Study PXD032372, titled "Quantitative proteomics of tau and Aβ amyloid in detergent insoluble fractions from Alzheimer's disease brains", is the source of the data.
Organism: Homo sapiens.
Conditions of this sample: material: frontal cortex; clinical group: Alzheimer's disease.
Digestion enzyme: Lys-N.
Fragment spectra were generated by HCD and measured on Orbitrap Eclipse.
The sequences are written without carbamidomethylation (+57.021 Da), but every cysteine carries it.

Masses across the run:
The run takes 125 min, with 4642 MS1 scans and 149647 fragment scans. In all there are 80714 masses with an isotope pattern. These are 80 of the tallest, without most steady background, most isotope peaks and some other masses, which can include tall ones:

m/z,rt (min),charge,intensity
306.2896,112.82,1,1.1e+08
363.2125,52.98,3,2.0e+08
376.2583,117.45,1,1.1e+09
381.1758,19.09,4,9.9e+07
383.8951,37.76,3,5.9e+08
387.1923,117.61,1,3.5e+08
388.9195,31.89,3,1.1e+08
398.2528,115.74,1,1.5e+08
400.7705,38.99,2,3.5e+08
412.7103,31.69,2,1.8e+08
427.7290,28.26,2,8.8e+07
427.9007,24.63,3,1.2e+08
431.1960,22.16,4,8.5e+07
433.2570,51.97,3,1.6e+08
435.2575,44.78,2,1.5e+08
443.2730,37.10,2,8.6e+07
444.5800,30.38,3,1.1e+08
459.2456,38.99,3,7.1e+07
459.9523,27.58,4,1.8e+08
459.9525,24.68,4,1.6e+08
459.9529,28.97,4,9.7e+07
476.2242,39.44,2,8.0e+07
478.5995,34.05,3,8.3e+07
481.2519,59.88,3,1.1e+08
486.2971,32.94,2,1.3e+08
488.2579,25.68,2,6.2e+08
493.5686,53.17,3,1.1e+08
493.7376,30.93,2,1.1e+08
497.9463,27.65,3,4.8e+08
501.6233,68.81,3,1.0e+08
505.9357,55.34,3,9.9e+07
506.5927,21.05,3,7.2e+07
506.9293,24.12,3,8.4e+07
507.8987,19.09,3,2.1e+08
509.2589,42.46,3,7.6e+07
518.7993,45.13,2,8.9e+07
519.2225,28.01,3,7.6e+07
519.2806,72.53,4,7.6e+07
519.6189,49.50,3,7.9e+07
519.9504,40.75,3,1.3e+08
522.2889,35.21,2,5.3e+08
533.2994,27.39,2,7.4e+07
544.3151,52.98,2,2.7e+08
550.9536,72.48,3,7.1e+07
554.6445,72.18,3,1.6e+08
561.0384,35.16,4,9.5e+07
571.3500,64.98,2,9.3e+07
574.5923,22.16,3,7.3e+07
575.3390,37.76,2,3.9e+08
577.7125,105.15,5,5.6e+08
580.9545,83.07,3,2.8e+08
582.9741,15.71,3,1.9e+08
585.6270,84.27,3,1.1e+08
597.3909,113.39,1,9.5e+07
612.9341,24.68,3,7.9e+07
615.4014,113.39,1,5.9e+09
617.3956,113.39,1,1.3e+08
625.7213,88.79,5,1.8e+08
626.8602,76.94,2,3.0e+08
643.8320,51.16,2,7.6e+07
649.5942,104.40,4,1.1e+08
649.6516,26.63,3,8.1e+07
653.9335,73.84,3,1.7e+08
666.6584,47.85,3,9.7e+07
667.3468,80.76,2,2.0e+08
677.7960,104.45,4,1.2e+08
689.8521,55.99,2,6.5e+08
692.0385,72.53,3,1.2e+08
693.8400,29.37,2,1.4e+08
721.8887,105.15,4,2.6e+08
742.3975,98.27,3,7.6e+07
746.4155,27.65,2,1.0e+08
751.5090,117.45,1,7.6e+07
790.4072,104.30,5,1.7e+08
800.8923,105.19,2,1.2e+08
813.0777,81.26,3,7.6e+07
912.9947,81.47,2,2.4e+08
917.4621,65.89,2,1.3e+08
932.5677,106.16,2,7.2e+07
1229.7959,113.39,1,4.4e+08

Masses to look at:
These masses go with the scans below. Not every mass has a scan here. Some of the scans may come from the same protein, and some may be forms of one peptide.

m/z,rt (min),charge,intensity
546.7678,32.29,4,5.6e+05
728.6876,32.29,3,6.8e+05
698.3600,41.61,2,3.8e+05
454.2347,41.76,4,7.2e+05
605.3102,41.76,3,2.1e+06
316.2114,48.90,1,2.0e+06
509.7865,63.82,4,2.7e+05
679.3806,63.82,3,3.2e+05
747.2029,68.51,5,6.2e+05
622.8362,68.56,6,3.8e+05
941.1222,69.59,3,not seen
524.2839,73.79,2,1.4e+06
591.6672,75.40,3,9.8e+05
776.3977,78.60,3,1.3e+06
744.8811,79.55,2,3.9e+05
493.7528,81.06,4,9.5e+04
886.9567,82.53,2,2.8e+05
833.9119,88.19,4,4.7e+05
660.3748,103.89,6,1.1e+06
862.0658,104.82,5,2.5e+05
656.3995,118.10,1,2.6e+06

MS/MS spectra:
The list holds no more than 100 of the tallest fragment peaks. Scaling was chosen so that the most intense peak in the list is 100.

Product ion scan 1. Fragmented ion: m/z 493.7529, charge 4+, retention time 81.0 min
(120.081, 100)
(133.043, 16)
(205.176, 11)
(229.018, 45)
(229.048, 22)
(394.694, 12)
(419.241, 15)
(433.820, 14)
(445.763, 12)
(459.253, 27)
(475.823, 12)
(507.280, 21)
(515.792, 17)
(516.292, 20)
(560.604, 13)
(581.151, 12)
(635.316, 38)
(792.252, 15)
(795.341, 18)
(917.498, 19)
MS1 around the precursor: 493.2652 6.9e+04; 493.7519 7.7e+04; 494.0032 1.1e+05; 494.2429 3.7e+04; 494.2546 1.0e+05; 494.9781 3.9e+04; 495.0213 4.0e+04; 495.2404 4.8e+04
Explained peaks: y3 (419.241), y5 (635.316), y6 (795.341), b8 (917.498), b8++ (459.253), b9++ (515.792), b9-NH3++ (507.280), imm. F (120.081), imm. C(cam) (133.043), b9++ isotope (516.292)
Matches: {"KRPPSGFFLFCSEFRP": 0.90}
Protein: High mobility group protein B3 (HMGB3, O15347)

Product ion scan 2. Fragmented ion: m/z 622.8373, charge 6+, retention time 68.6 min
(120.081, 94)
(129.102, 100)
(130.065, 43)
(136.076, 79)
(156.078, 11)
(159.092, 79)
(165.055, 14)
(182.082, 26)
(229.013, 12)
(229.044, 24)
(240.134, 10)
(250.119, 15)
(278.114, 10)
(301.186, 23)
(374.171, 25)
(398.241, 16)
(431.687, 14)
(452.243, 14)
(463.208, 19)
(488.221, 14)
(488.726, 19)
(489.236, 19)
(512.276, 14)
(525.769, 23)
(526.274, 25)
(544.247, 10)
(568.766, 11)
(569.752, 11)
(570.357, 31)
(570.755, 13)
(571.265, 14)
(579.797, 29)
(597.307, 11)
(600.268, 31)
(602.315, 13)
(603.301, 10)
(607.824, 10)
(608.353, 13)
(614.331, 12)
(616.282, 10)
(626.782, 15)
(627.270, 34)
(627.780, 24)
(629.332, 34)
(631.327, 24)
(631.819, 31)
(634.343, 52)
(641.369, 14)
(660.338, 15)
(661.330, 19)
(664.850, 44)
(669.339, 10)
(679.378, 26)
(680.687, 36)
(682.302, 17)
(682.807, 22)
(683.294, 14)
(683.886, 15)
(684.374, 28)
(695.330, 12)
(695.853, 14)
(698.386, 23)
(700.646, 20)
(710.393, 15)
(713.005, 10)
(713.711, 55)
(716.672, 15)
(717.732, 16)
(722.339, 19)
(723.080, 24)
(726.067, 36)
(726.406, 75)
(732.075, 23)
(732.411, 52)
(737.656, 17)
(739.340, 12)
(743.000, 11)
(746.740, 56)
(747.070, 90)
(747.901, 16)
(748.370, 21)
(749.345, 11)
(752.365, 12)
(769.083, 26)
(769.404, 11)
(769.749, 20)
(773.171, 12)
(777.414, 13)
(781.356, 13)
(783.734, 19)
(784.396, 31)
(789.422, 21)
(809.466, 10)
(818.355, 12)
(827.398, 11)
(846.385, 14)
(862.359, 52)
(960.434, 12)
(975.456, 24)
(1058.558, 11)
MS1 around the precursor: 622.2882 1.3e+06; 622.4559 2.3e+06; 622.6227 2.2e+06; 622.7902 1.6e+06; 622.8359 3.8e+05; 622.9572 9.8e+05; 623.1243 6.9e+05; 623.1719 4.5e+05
Explained peaks: y9++ (579.797), y10++ (629.332), y11++ (664.850), y17+++ (680.687), y18+++ (713.711), y19+++ (746.740), y20+++ (789.422), b10++ (634.343), b11++ (683.886), b12++ (747.901), b18+++ (726.406), b19+++ (769.083), y13-H2O++ (769.404), b2-NH3 (240.134), b2-H2O++ (120.081), y19+++ isotope (747.070)
Matches: {"KQQIEEQRVQVQVVERAQQVAVQEQEIARRE": 0.90}
Protein: Flotillin-1 (FLOT1, O75955)
Further peaks fit a co-eluting peptide: KTAPFDSRFPNQNQTRNCWQNYLDFHRCQ [z=6] - b3 (301.186), b4 (398.241), y3 (463.208), y4 (600.268), b6 (660.338), y6 (862.359)

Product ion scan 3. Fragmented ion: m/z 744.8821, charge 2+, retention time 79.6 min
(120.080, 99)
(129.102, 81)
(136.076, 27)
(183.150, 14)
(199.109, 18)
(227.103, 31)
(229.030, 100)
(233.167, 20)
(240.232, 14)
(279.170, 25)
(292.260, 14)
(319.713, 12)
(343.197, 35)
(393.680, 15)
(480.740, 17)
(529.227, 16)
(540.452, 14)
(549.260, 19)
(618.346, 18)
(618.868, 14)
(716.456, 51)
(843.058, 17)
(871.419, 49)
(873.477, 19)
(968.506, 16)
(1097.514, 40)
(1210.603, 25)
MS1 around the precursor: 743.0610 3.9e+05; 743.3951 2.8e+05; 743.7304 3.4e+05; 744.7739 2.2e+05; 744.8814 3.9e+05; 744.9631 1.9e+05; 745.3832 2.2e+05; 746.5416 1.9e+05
Explained peaks: y2 (279.170), y5 (618.346), b3 (343.197), b8 (871.419), b10 (1097.514), b10++ (549.260), b11 (1210.603), b2-NH3 (227.103), int. PSSEQ (529.227), imm. F (120.080)
Matches: {"KDVPSSEQPELFL": 0.90}
Protein: Serine/threonine-protein phosphatase 2A 56 kDa regulatory subunit epsilon isoform (PPP2R5E, Q16537)

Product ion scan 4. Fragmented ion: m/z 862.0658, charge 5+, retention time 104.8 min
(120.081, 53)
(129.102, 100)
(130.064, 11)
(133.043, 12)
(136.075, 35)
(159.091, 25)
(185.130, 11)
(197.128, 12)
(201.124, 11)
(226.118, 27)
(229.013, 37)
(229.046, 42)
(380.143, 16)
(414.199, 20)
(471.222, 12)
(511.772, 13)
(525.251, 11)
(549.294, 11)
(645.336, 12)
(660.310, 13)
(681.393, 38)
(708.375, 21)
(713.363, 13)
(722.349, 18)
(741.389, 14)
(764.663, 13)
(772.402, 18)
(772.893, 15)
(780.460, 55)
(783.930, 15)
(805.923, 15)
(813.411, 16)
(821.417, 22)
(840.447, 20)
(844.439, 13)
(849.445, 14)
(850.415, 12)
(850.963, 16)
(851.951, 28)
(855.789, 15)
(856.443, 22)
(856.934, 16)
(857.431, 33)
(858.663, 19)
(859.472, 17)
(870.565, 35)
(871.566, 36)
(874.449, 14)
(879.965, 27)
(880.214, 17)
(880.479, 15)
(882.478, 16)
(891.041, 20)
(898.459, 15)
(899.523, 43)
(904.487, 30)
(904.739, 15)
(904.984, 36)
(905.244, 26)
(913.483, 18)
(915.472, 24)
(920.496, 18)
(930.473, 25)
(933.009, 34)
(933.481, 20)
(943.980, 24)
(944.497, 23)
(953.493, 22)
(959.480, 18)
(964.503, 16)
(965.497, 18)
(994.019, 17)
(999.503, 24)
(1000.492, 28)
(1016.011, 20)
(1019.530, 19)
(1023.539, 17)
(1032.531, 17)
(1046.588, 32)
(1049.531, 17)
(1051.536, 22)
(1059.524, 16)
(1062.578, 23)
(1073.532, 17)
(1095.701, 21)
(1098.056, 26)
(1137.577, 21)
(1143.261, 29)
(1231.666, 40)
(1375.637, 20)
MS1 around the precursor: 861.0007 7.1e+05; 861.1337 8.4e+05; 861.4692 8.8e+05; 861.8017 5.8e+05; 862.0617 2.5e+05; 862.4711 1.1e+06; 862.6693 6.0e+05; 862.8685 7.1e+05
Explained peaks: none
Matches: unassigned

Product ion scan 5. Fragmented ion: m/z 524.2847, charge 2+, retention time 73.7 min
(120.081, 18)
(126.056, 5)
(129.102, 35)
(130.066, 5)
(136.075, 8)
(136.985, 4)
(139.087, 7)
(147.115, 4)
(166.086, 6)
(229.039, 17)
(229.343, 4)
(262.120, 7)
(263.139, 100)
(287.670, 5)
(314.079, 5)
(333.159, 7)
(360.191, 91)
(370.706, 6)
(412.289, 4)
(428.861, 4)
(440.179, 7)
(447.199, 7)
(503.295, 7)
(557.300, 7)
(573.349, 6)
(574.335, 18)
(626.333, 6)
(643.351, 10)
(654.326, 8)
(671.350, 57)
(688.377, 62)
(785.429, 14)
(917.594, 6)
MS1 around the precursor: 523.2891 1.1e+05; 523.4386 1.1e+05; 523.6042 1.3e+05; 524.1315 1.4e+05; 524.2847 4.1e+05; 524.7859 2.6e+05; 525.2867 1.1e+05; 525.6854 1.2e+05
Explained peaks: y1 (166.086), y2 (263.139), y3 (360.191), b4 (503.295), b5 (574.335), b5++ (287.670), b6 (688.377), b7 (785.429), b6-NH3 (671.350), int. NF (262.120), int. NFAN (447.199), imm. F (120.081)
Matches: {"KLNFANPPF": 0.99}
Protein: Dual specificity mitogen-activated protein kinase kinase 4 (MAP2K4, P45985)

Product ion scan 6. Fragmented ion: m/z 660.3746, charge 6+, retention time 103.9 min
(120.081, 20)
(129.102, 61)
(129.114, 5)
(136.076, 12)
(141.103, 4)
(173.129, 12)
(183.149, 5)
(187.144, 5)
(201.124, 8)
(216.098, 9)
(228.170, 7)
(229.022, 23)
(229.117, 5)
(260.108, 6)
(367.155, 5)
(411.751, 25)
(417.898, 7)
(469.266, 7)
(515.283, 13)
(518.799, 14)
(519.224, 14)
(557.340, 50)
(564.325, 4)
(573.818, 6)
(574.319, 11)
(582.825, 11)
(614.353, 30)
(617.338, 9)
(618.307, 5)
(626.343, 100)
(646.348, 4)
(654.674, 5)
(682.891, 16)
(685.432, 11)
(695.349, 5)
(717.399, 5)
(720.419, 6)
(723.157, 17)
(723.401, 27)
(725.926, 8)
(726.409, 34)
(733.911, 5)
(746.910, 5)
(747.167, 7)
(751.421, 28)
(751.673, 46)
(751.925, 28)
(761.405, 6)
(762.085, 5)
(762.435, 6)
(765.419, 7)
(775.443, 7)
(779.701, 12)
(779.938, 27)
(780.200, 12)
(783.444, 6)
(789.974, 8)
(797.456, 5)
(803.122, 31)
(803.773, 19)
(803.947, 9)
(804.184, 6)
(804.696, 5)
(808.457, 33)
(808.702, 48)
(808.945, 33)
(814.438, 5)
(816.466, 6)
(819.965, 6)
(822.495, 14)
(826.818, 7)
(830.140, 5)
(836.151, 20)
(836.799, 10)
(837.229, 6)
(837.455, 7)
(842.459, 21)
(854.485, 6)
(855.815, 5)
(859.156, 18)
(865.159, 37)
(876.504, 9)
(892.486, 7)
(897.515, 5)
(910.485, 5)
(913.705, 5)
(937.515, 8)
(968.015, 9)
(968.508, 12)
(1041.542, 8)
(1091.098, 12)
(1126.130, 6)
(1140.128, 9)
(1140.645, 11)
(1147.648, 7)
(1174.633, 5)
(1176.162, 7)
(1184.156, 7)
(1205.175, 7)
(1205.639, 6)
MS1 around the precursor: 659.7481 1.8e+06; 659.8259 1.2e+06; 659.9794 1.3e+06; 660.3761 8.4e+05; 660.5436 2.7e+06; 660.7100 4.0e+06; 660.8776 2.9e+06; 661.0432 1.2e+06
Explained peaks: y5 (557.340), y6 (685.432), y7 (822.495), y7++ (411.751), y8 (937.515), y8++ (469.266), y9++ (518.799), y10++ (582.825), y11++ (626.343), y11+++ (417.898), y12++ (682.891), y13++ (726.409), b2 (228.170), b5 (515.283), b6 (614.353), b8 (842.459), b16++ (876.504), b22+++ (803.122), b23+++ (836.151), b24+++ (865.159), y10-H2O++ (573.818), y10-NH3++ (574.319), y11-H2O++ (617.338), y13-H2O++ (717.399), imm. R (129.114)
Matches: {"KVTGEVLDILTRLPESVERLTGVSISQVN(deam)HKPLRTA": 0.90}
Protein: Flotillin-1 (FLOT1, O75955)

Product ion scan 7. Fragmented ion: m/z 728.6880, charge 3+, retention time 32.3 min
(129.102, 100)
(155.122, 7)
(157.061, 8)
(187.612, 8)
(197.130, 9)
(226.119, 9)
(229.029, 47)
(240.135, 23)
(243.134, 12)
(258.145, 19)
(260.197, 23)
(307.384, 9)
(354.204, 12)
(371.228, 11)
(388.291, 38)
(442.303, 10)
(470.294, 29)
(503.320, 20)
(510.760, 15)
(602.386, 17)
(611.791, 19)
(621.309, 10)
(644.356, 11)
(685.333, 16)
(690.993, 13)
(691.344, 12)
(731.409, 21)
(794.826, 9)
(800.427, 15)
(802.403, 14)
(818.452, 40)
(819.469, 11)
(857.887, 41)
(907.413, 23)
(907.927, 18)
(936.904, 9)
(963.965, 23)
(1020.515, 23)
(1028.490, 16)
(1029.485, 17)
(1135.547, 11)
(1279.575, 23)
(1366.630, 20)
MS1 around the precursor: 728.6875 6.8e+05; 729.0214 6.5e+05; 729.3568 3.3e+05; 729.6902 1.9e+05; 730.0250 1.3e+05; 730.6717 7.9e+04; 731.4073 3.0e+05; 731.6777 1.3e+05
Explained peaks: y2 (260.197), y3 (388.291), y4 (503.320), y5 (602.386), y7 (818.452), y9 (1020.515), y9++ (510.760), y10 (1135.547), y11++ (611.791), y13 (1366.630), y17++ (857.887), y18++ (907.413), y19++ (963.965), y20++ (1028.490), b2 (258.145), b3 (371.228), b4 (470.294), b6 (644.356), b2-H2O (240.135), b3-NH3 (354.204), b8-H2O (800.427), a4 (442.303), int. EL (243.134)
Matches: {"KELVSSSSSGSDSDSEVDKKL": 0.99}
Protein: Activated RNA polymerase II transcriptional coactivator p15 (SUB1, P53999)

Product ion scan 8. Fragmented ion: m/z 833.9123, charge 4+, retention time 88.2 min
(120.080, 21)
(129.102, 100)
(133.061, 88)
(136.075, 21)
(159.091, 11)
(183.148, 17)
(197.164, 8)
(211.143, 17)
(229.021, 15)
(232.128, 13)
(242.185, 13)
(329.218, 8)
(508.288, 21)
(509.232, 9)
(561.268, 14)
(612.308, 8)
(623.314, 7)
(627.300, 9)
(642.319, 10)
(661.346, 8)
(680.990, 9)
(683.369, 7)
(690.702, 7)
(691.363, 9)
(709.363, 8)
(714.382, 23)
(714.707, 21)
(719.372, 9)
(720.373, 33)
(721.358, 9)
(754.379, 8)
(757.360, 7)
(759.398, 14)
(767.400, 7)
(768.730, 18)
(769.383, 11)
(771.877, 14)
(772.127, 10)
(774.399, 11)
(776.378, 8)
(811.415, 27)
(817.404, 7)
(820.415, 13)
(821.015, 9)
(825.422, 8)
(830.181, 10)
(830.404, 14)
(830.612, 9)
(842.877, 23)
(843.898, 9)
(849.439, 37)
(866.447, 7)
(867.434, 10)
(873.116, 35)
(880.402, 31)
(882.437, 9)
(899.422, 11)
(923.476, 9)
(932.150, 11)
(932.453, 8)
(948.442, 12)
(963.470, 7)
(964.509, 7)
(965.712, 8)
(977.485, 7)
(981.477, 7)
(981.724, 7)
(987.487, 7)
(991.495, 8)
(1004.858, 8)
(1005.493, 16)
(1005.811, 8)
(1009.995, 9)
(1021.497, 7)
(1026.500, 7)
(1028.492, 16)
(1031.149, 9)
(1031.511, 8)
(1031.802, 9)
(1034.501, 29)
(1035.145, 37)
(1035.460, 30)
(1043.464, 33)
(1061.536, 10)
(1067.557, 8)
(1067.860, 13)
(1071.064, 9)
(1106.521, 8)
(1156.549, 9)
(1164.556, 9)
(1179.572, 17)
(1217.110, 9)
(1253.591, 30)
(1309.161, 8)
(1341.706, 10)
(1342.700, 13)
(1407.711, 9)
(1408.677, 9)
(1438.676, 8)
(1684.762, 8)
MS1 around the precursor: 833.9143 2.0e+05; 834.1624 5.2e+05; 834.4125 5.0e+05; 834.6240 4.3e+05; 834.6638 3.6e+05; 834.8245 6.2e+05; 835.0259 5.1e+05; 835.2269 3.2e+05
Explained peaks: y1 (133.061), y2 (232.128), y12 (1179.572), y17++ (882.437), y22+++ (776.378), y28+++ (1031.149), b2 (242.185), b3 (329.218), b6 (683.369), b7 (820.415), b9++ (561.268), b14 (1684.762), b14++ (842.877), b15++ (899.422), b16++ (963.470), b17+++ (680.990), b27+++ (1005.493), b28+++ (1034.501), y15-H2O++ (759.398), imm. F (120.080), imm. Y (136.075), imm. W (159.091)
Matches: {"KISPEQHWDFTAEDLKDLGEIGRGAYGSVN": 0.99}
Protein: Dual specificity mitogen-activated protein kinase kinase 4 (MAP2K4, P45985)

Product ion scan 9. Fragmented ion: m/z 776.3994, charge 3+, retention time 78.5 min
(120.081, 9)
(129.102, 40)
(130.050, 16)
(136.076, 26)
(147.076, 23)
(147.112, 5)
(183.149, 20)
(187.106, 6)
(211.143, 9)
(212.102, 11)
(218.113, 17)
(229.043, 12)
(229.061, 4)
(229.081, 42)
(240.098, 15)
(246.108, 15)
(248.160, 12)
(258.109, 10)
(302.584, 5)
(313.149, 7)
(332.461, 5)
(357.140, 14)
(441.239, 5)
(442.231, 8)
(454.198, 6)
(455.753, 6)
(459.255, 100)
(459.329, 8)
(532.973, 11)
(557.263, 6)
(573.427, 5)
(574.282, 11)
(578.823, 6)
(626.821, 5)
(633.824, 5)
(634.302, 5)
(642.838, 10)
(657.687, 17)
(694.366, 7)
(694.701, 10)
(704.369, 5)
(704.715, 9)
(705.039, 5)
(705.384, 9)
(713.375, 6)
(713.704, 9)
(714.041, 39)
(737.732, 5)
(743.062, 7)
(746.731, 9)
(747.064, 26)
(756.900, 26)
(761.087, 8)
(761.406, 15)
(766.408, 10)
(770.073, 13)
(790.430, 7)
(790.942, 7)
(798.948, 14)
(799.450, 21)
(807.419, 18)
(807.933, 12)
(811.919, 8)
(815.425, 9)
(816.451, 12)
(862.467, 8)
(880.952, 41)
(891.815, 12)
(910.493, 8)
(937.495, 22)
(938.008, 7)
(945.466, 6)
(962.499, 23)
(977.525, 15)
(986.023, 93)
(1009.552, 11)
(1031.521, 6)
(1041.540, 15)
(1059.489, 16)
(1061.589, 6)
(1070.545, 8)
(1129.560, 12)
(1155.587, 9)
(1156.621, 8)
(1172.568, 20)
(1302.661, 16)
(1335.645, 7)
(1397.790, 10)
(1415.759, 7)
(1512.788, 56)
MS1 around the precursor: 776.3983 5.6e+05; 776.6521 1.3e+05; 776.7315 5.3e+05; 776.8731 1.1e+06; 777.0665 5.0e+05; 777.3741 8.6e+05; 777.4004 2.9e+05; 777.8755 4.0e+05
Explained peaks: y1 (147.112), y2 (248.160), y4 (459.255), y5 (574.282), y7 (815.425), y8 (962.499), y12++ (713.375), y14++ (807.419), y15++ (880.952), y16++ (937.495), y17++ (986.023), y17+++ (657.687), b2 (229.081), b3 (357.140), b10 (1129.560), y1-H2O (129.102), y4-H2O (441.239), y4-NH3 (442.231), y8-NH3 (945.466), y11-NH3++ (626.821), y12-H2O++ (704.369), y18-NH3++ (1041.540), int. PI-CO (183.149), int. PI (211.143), int. PN (212.102), int. EQ-H2O (240.098), int. EQ (258.109), int. PNT (313.149), imm. F (120.081)
Matches: {"(ac)-GEQPIFSTRAHVFQIDPNTK": 0.99}
Protein: Homer protein homolog 1 (HOMER1, Q86YM7)

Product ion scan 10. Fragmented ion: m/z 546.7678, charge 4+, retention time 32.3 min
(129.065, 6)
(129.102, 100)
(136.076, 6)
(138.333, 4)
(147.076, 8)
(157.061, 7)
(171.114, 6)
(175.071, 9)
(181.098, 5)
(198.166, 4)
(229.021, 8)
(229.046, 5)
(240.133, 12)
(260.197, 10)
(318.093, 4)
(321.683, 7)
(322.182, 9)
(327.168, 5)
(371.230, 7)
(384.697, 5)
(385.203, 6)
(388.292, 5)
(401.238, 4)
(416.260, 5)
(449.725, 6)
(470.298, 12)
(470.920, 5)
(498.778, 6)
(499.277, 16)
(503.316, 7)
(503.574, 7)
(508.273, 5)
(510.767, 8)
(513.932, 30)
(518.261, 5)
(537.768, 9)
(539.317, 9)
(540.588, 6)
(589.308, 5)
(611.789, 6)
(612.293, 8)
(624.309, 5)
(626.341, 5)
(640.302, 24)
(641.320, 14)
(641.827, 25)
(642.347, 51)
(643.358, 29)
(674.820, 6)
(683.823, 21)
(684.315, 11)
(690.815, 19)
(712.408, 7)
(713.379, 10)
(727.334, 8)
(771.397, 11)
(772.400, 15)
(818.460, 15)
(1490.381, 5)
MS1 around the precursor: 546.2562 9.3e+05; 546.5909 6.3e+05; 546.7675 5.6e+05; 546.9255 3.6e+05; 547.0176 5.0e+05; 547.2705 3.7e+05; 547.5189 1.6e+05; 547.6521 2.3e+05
The same neutral mass as scan 7, in a different charge state and at about the same time. Recurring here: scan 7's b3, b4, y2, y3, y4, y7, y9++ and y11++.
Explained peaks: y2 (260.197), y3 (388.292), y4 (503.316), y7 (818.460), y9++ (510.767), y11++ (611.789), y12++ (640.302), y13++ (683.823), y14++ (727.334), b3 (371.230), b4 (470.298), y13-H2O++ (674.820), b2-H2O (240.133), b5-H2O (539.317), b6-H2O (626.341), b7-H2O (713.379), int. DSD (318.093), y11++ isotope (612.293)
Matches: {"KELVSSSSSGSDSDSEVDKKL": 0.99}
Protein: Activated RNA polymerase II transcriptional coactivator p15 (SUB1, P53999)

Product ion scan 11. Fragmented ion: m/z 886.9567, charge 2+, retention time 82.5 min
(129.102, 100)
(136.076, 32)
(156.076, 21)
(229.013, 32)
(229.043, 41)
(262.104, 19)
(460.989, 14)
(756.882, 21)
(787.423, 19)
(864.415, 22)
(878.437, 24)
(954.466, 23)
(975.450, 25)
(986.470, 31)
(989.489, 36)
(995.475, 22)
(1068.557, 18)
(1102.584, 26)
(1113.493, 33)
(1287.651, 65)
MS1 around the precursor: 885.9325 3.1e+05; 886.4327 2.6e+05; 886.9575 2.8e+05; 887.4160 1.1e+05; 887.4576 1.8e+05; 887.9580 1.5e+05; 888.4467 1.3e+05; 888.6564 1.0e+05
Explained peaks: y6 (787.423), y8 (989.489), y9 (1102.584), y11 (1287.651), b9 (986.470), b13++ (756.882), prec-NH3++ (878.437)
Matches: {"KDLEGQLSDLEQRLE": 0.90}
Protein: Homer protein homolog 1 (HOMER1, Q86YM7)

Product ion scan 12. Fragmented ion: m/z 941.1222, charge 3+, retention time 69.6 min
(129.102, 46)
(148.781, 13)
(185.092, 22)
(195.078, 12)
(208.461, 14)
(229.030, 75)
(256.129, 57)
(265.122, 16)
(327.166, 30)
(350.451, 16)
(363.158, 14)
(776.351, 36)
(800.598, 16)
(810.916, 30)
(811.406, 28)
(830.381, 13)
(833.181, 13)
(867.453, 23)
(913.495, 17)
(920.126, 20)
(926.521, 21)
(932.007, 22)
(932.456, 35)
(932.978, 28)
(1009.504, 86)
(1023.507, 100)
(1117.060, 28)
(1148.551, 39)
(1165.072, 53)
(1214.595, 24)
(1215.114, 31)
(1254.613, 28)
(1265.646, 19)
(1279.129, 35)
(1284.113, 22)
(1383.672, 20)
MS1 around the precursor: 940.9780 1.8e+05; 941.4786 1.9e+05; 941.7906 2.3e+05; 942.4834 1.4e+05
Explained peaks: y2 (265.122), y7 (776.351), y24++ (1148.551), b2 (185.092), b3 (256.129), b4 (327.166), b23++ (1023.507), b26++ (1165.072), b27++ (1214.595), b28++ (1279.129)
Matches: {"(ac)-AAAAAQGGGGGEPRRTEGVGPGVPGEVEM(ox)V": 0.90}
Protein: Mitogen-activated protein kinase 3 (MAPK3, P27361)

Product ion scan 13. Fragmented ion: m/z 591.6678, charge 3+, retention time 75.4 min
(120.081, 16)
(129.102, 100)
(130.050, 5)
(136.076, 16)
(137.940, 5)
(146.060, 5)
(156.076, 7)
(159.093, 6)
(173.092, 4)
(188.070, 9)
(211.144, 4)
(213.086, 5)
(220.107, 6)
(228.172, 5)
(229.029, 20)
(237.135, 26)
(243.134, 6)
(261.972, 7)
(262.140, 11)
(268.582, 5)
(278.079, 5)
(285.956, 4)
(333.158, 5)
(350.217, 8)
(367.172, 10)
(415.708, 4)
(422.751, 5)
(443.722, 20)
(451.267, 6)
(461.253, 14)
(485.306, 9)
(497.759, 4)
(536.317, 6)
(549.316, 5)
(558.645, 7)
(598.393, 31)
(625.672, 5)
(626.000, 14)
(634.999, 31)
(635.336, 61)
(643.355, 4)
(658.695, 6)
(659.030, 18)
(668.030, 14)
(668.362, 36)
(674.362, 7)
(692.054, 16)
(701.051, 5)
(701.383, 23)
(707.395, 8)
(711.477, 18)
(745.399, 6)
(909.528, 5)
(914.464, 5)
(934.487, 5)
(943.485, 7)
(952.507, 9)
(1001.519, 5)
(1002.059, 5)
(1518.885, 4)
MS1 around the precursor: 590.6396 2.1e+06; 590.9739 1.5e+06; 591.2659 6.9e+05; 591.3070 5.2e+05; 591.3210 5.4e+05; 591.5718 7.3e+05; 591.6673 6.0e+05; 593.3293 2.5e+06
Explained peaks: y2 (333.158), y3 (461.253), y5 (674.362), y6 (745.399), b5 (485.306), b6 (598.393), b7 (711.477), imm. W (159.093)
Matches: {"KLTAALLESTANVKQW": 0.90}
Protein: Homer protein homolog 1 (HOMER1, Q86YM7)

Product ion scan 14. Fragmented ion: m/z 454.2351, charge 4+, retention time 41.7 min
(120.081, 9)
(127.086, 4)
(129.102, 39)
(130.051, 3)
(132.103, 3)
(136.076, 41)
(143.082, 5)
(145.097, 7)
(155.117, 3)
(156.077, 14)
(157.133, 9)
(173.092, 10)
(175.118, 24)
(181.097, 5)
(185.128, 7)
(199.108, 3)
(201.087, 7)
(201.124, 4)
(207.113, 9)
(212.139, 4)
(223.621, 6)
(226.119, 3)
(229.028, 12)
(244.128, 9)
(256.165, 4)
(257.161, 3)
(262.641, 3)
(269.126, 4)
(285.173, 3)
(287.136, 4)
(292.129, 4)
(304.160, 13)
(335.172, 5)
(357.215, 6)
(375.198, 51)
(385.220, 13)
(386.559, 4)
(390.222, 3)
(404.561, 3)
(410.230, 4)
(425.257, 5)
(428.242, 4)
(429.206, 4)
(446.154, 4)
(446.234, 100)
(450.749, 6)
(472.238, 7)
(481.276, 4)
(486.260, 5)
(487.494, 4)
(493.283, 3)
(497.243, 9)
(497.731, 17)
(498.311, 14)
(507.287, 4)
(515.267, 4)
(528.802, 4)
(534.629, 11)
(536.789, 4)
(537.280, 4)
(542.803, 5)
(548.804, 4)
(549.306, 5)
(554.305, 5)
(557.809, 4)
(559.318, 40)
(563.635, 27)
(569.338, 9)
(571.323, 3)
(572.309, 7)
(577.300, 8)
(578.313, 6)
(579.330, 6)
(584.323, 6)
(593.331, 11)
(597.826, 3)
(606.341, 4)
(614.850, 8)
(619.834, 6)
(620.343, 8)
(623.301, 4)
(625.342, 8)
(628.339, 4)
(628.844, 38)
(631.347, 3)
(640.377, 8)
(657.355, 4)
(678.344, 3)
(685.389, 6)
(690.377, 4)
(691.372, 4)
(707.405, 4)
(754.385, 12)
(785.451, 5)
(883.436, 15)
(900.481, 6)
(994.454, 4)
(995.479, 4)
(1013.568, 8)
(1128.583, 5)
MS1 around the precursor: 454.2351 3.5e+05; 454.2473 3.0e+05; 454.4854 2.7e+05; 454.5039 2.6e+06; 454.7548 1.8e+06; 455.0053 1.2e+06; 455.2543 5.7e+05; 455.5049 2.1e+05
Explained peaks: y1 (156.077), y3 (425.257), y4 (554.305), y5 (625.342), y6 (754.385), y7 (883.436), y10++ (623.301), b2 (257.161), b3 (385.220), b5 (569.338), b5++ (285.173), b6 (640.377), y4-NH3 (537.280), y8-NH3 (994.454), y8-H2O++ (497.243), y8-NH3++ (497.731), b2-H2O++ (120.081), b4-NH3 (481.276), int. LAA (256.165), imm. Y (136.076)
Matches: {"KQQLAAYQEEAERLH": 0.99}
Protein: Homer protein homolog 1 (HOMER1, Q86YM7)
Further peaks fit a co-eluting peptide: KDIDGKKDITAALAAER [z=4] - y1 (175.118), b2 (244.128), y2 (304.160), b3 (357.215), y3 (375.198), y4 (446.234), b4 (472.238), y5 (559.318), b6 (657.355), b7 (785.451), b8 (900.481), b9 (1013.568)

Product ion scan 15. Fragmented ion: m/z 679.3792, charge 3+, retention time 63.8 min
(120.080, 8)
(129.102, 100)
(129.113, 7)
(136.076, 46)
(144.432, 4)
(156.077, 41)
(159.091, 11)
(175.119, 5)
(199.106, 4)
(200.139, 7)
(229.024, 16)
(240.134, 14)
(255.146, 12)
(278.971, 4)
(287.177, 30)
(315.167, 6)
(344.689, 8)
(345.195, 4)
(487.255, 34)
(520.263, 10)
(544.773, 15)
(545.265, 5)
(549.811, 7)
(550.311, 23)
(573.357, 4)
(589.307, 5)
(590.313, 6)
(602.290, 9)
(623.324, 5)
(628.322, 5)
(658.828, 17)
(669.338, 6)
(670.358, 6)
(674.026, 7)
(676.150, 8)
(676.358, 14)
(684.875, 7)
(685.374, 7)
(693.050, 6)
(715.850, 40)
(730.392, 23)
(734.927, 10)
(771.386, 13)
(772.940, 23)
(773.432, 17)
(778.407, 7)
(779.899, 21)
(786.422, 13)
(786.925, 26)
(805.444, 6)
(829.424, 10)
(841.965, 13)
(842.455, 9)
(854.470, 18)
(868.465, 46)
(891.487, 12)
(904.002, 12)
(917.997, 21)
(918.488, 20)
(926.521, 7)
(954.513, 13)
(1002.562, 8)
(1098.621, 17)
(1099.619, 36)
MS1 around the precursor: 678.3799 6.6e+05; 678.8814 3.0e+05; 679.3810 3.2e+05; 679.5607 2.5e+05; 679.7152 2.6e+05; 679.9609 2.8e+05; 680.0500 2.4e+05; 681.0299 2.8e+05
Explained peaks: y1 (156.077), y2 (255.146), y19++ (954.513), b2 (200.139), b3 (315.167), b8 (786.422), b14++ (684.875), b17++ (841.965), b18++ (891.487), b14-NH3++ (676.358), a3 (287.177), imm. R (129.113), b14++ isotope (685.374)
Matches: {"KADLSGITGARNLAVSQVVH": 0.90}
Protein: Alpha-1-antichymotrypsin (SERPINA3, P01011)

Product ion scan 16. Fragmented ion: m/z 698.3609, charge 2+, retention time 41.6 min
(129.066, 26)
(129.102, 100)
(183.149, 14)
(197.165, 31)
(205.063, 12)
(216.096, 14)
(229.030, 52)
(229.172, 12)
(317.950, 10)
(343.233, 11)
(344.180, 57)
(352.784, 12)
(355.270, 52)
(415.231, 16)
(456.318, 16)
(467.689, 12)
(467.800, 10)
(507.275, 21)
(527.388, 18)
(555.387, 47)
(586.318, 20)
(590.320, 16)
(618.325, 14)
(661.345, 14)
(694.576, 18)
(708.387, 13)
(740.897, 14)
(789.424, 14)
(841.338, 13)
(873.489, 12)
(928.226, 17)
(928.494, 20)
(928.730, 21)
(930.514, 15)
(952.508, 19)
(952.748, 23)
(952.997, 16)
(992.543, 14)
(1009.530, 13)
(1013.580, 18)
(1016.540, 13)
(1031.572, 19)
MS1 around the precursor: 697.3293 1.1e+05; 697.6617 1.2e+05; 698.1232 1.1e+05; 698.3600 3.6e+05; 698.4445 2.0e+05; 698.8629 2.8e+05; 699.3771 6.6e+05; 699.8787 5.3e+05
Explained peaks: y10 (841.338), b3 (343.233), b4 (456.318), b5 (555.387), b9 (873.489), b10 (930.514), b11 (1031.572), b13++ (618.325), a5 (527.388)
Matches: {"KITLVSSGSGTM(ox)GAA": 0.99}
Protein: Flotillin-1 (FLOT1, O75955)

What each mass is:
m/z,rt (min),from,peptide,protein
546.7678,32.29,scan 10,KELVSSSSSGSDSDSEVDKKL,SUB1
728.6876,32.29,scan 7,KELVSSSSSGSDSDSEVDKKL,SUB1
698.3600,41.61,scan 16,KITLVSSGSGTM(ox)GAA,FLOT1
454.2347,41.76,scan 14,KQQLAAYQEEAERLH,HOMER1
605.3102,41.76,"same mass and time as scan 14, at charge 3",KQQLAAYQEEAERLH,HOMER1
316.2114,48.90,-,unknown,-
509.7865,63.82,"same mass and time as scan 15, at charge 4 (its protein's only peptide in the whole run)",KADLSGITGARNLAVSQVVH,SERPINA3 (rests on one peptide)
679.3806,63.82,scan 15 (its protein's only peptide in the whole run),KADLSGITGARNLAVSQVVH,SERPINA3 (rests on one peptide)
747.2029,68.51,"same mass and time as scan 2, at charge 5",KQQIEEQRVQVQVVERAQQVAVQEQEIARRE,FLOT1
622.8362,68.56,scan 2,KQQIEEQRVQVQVVERAQQVAVQEQEIARRE,FLOT1
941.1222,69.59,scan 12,(ac)-AAAAAQGGGGGEPRRTEGVGPGVPGEVEM(ox)V,MAPK3
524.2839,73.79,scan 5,KLNFANPPF,MAP2K4
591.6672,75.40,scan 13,KLTAALLESTANVKQW,HOMER1
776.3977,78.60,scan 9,(ac)-GEQPIFSTRAHVFQIDPNTK,HOMER1
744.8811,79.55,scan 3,KDVPSSEQPELFL,PPP2R5E
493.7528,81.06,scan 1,KRPPSGFFLFCSEFRP,HMGB3
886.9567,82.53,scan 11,KDLEGQLSDLEQRLE,HOMER1
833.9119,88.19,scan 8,KISPEQHWDFTAEDLKDLGEIGRGAYGSVN,MAP2K4
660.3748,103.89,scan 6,KVTGEVLDILTRLPESVERLTGVSISQVN(deam)HKPLRTA,FLOT1
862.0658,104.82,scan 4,unknown,-
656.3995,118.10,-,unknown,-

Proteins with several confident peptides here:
- Scans 2, 6 and 16: 3 peptides of Flotillin-1 (FLOT1, O75955). These scans cover residues 246-276 and 377-427 of its 427 residues.
- Scans 5 and 8: 2 peptides of Dual specificity mitogen-activated protein kinase kinase 4 (MAP2K4, P45985). These scans cover residues 45-53 and 88-117 of its 399 residues.
- Scans 9, 11, 13 and 14: 4 peptides of Homer protein homolog 1 (HOMER1, Q86YM7). These scans cover residues 2-21, 196-226 and 299-313 of its 354 residues.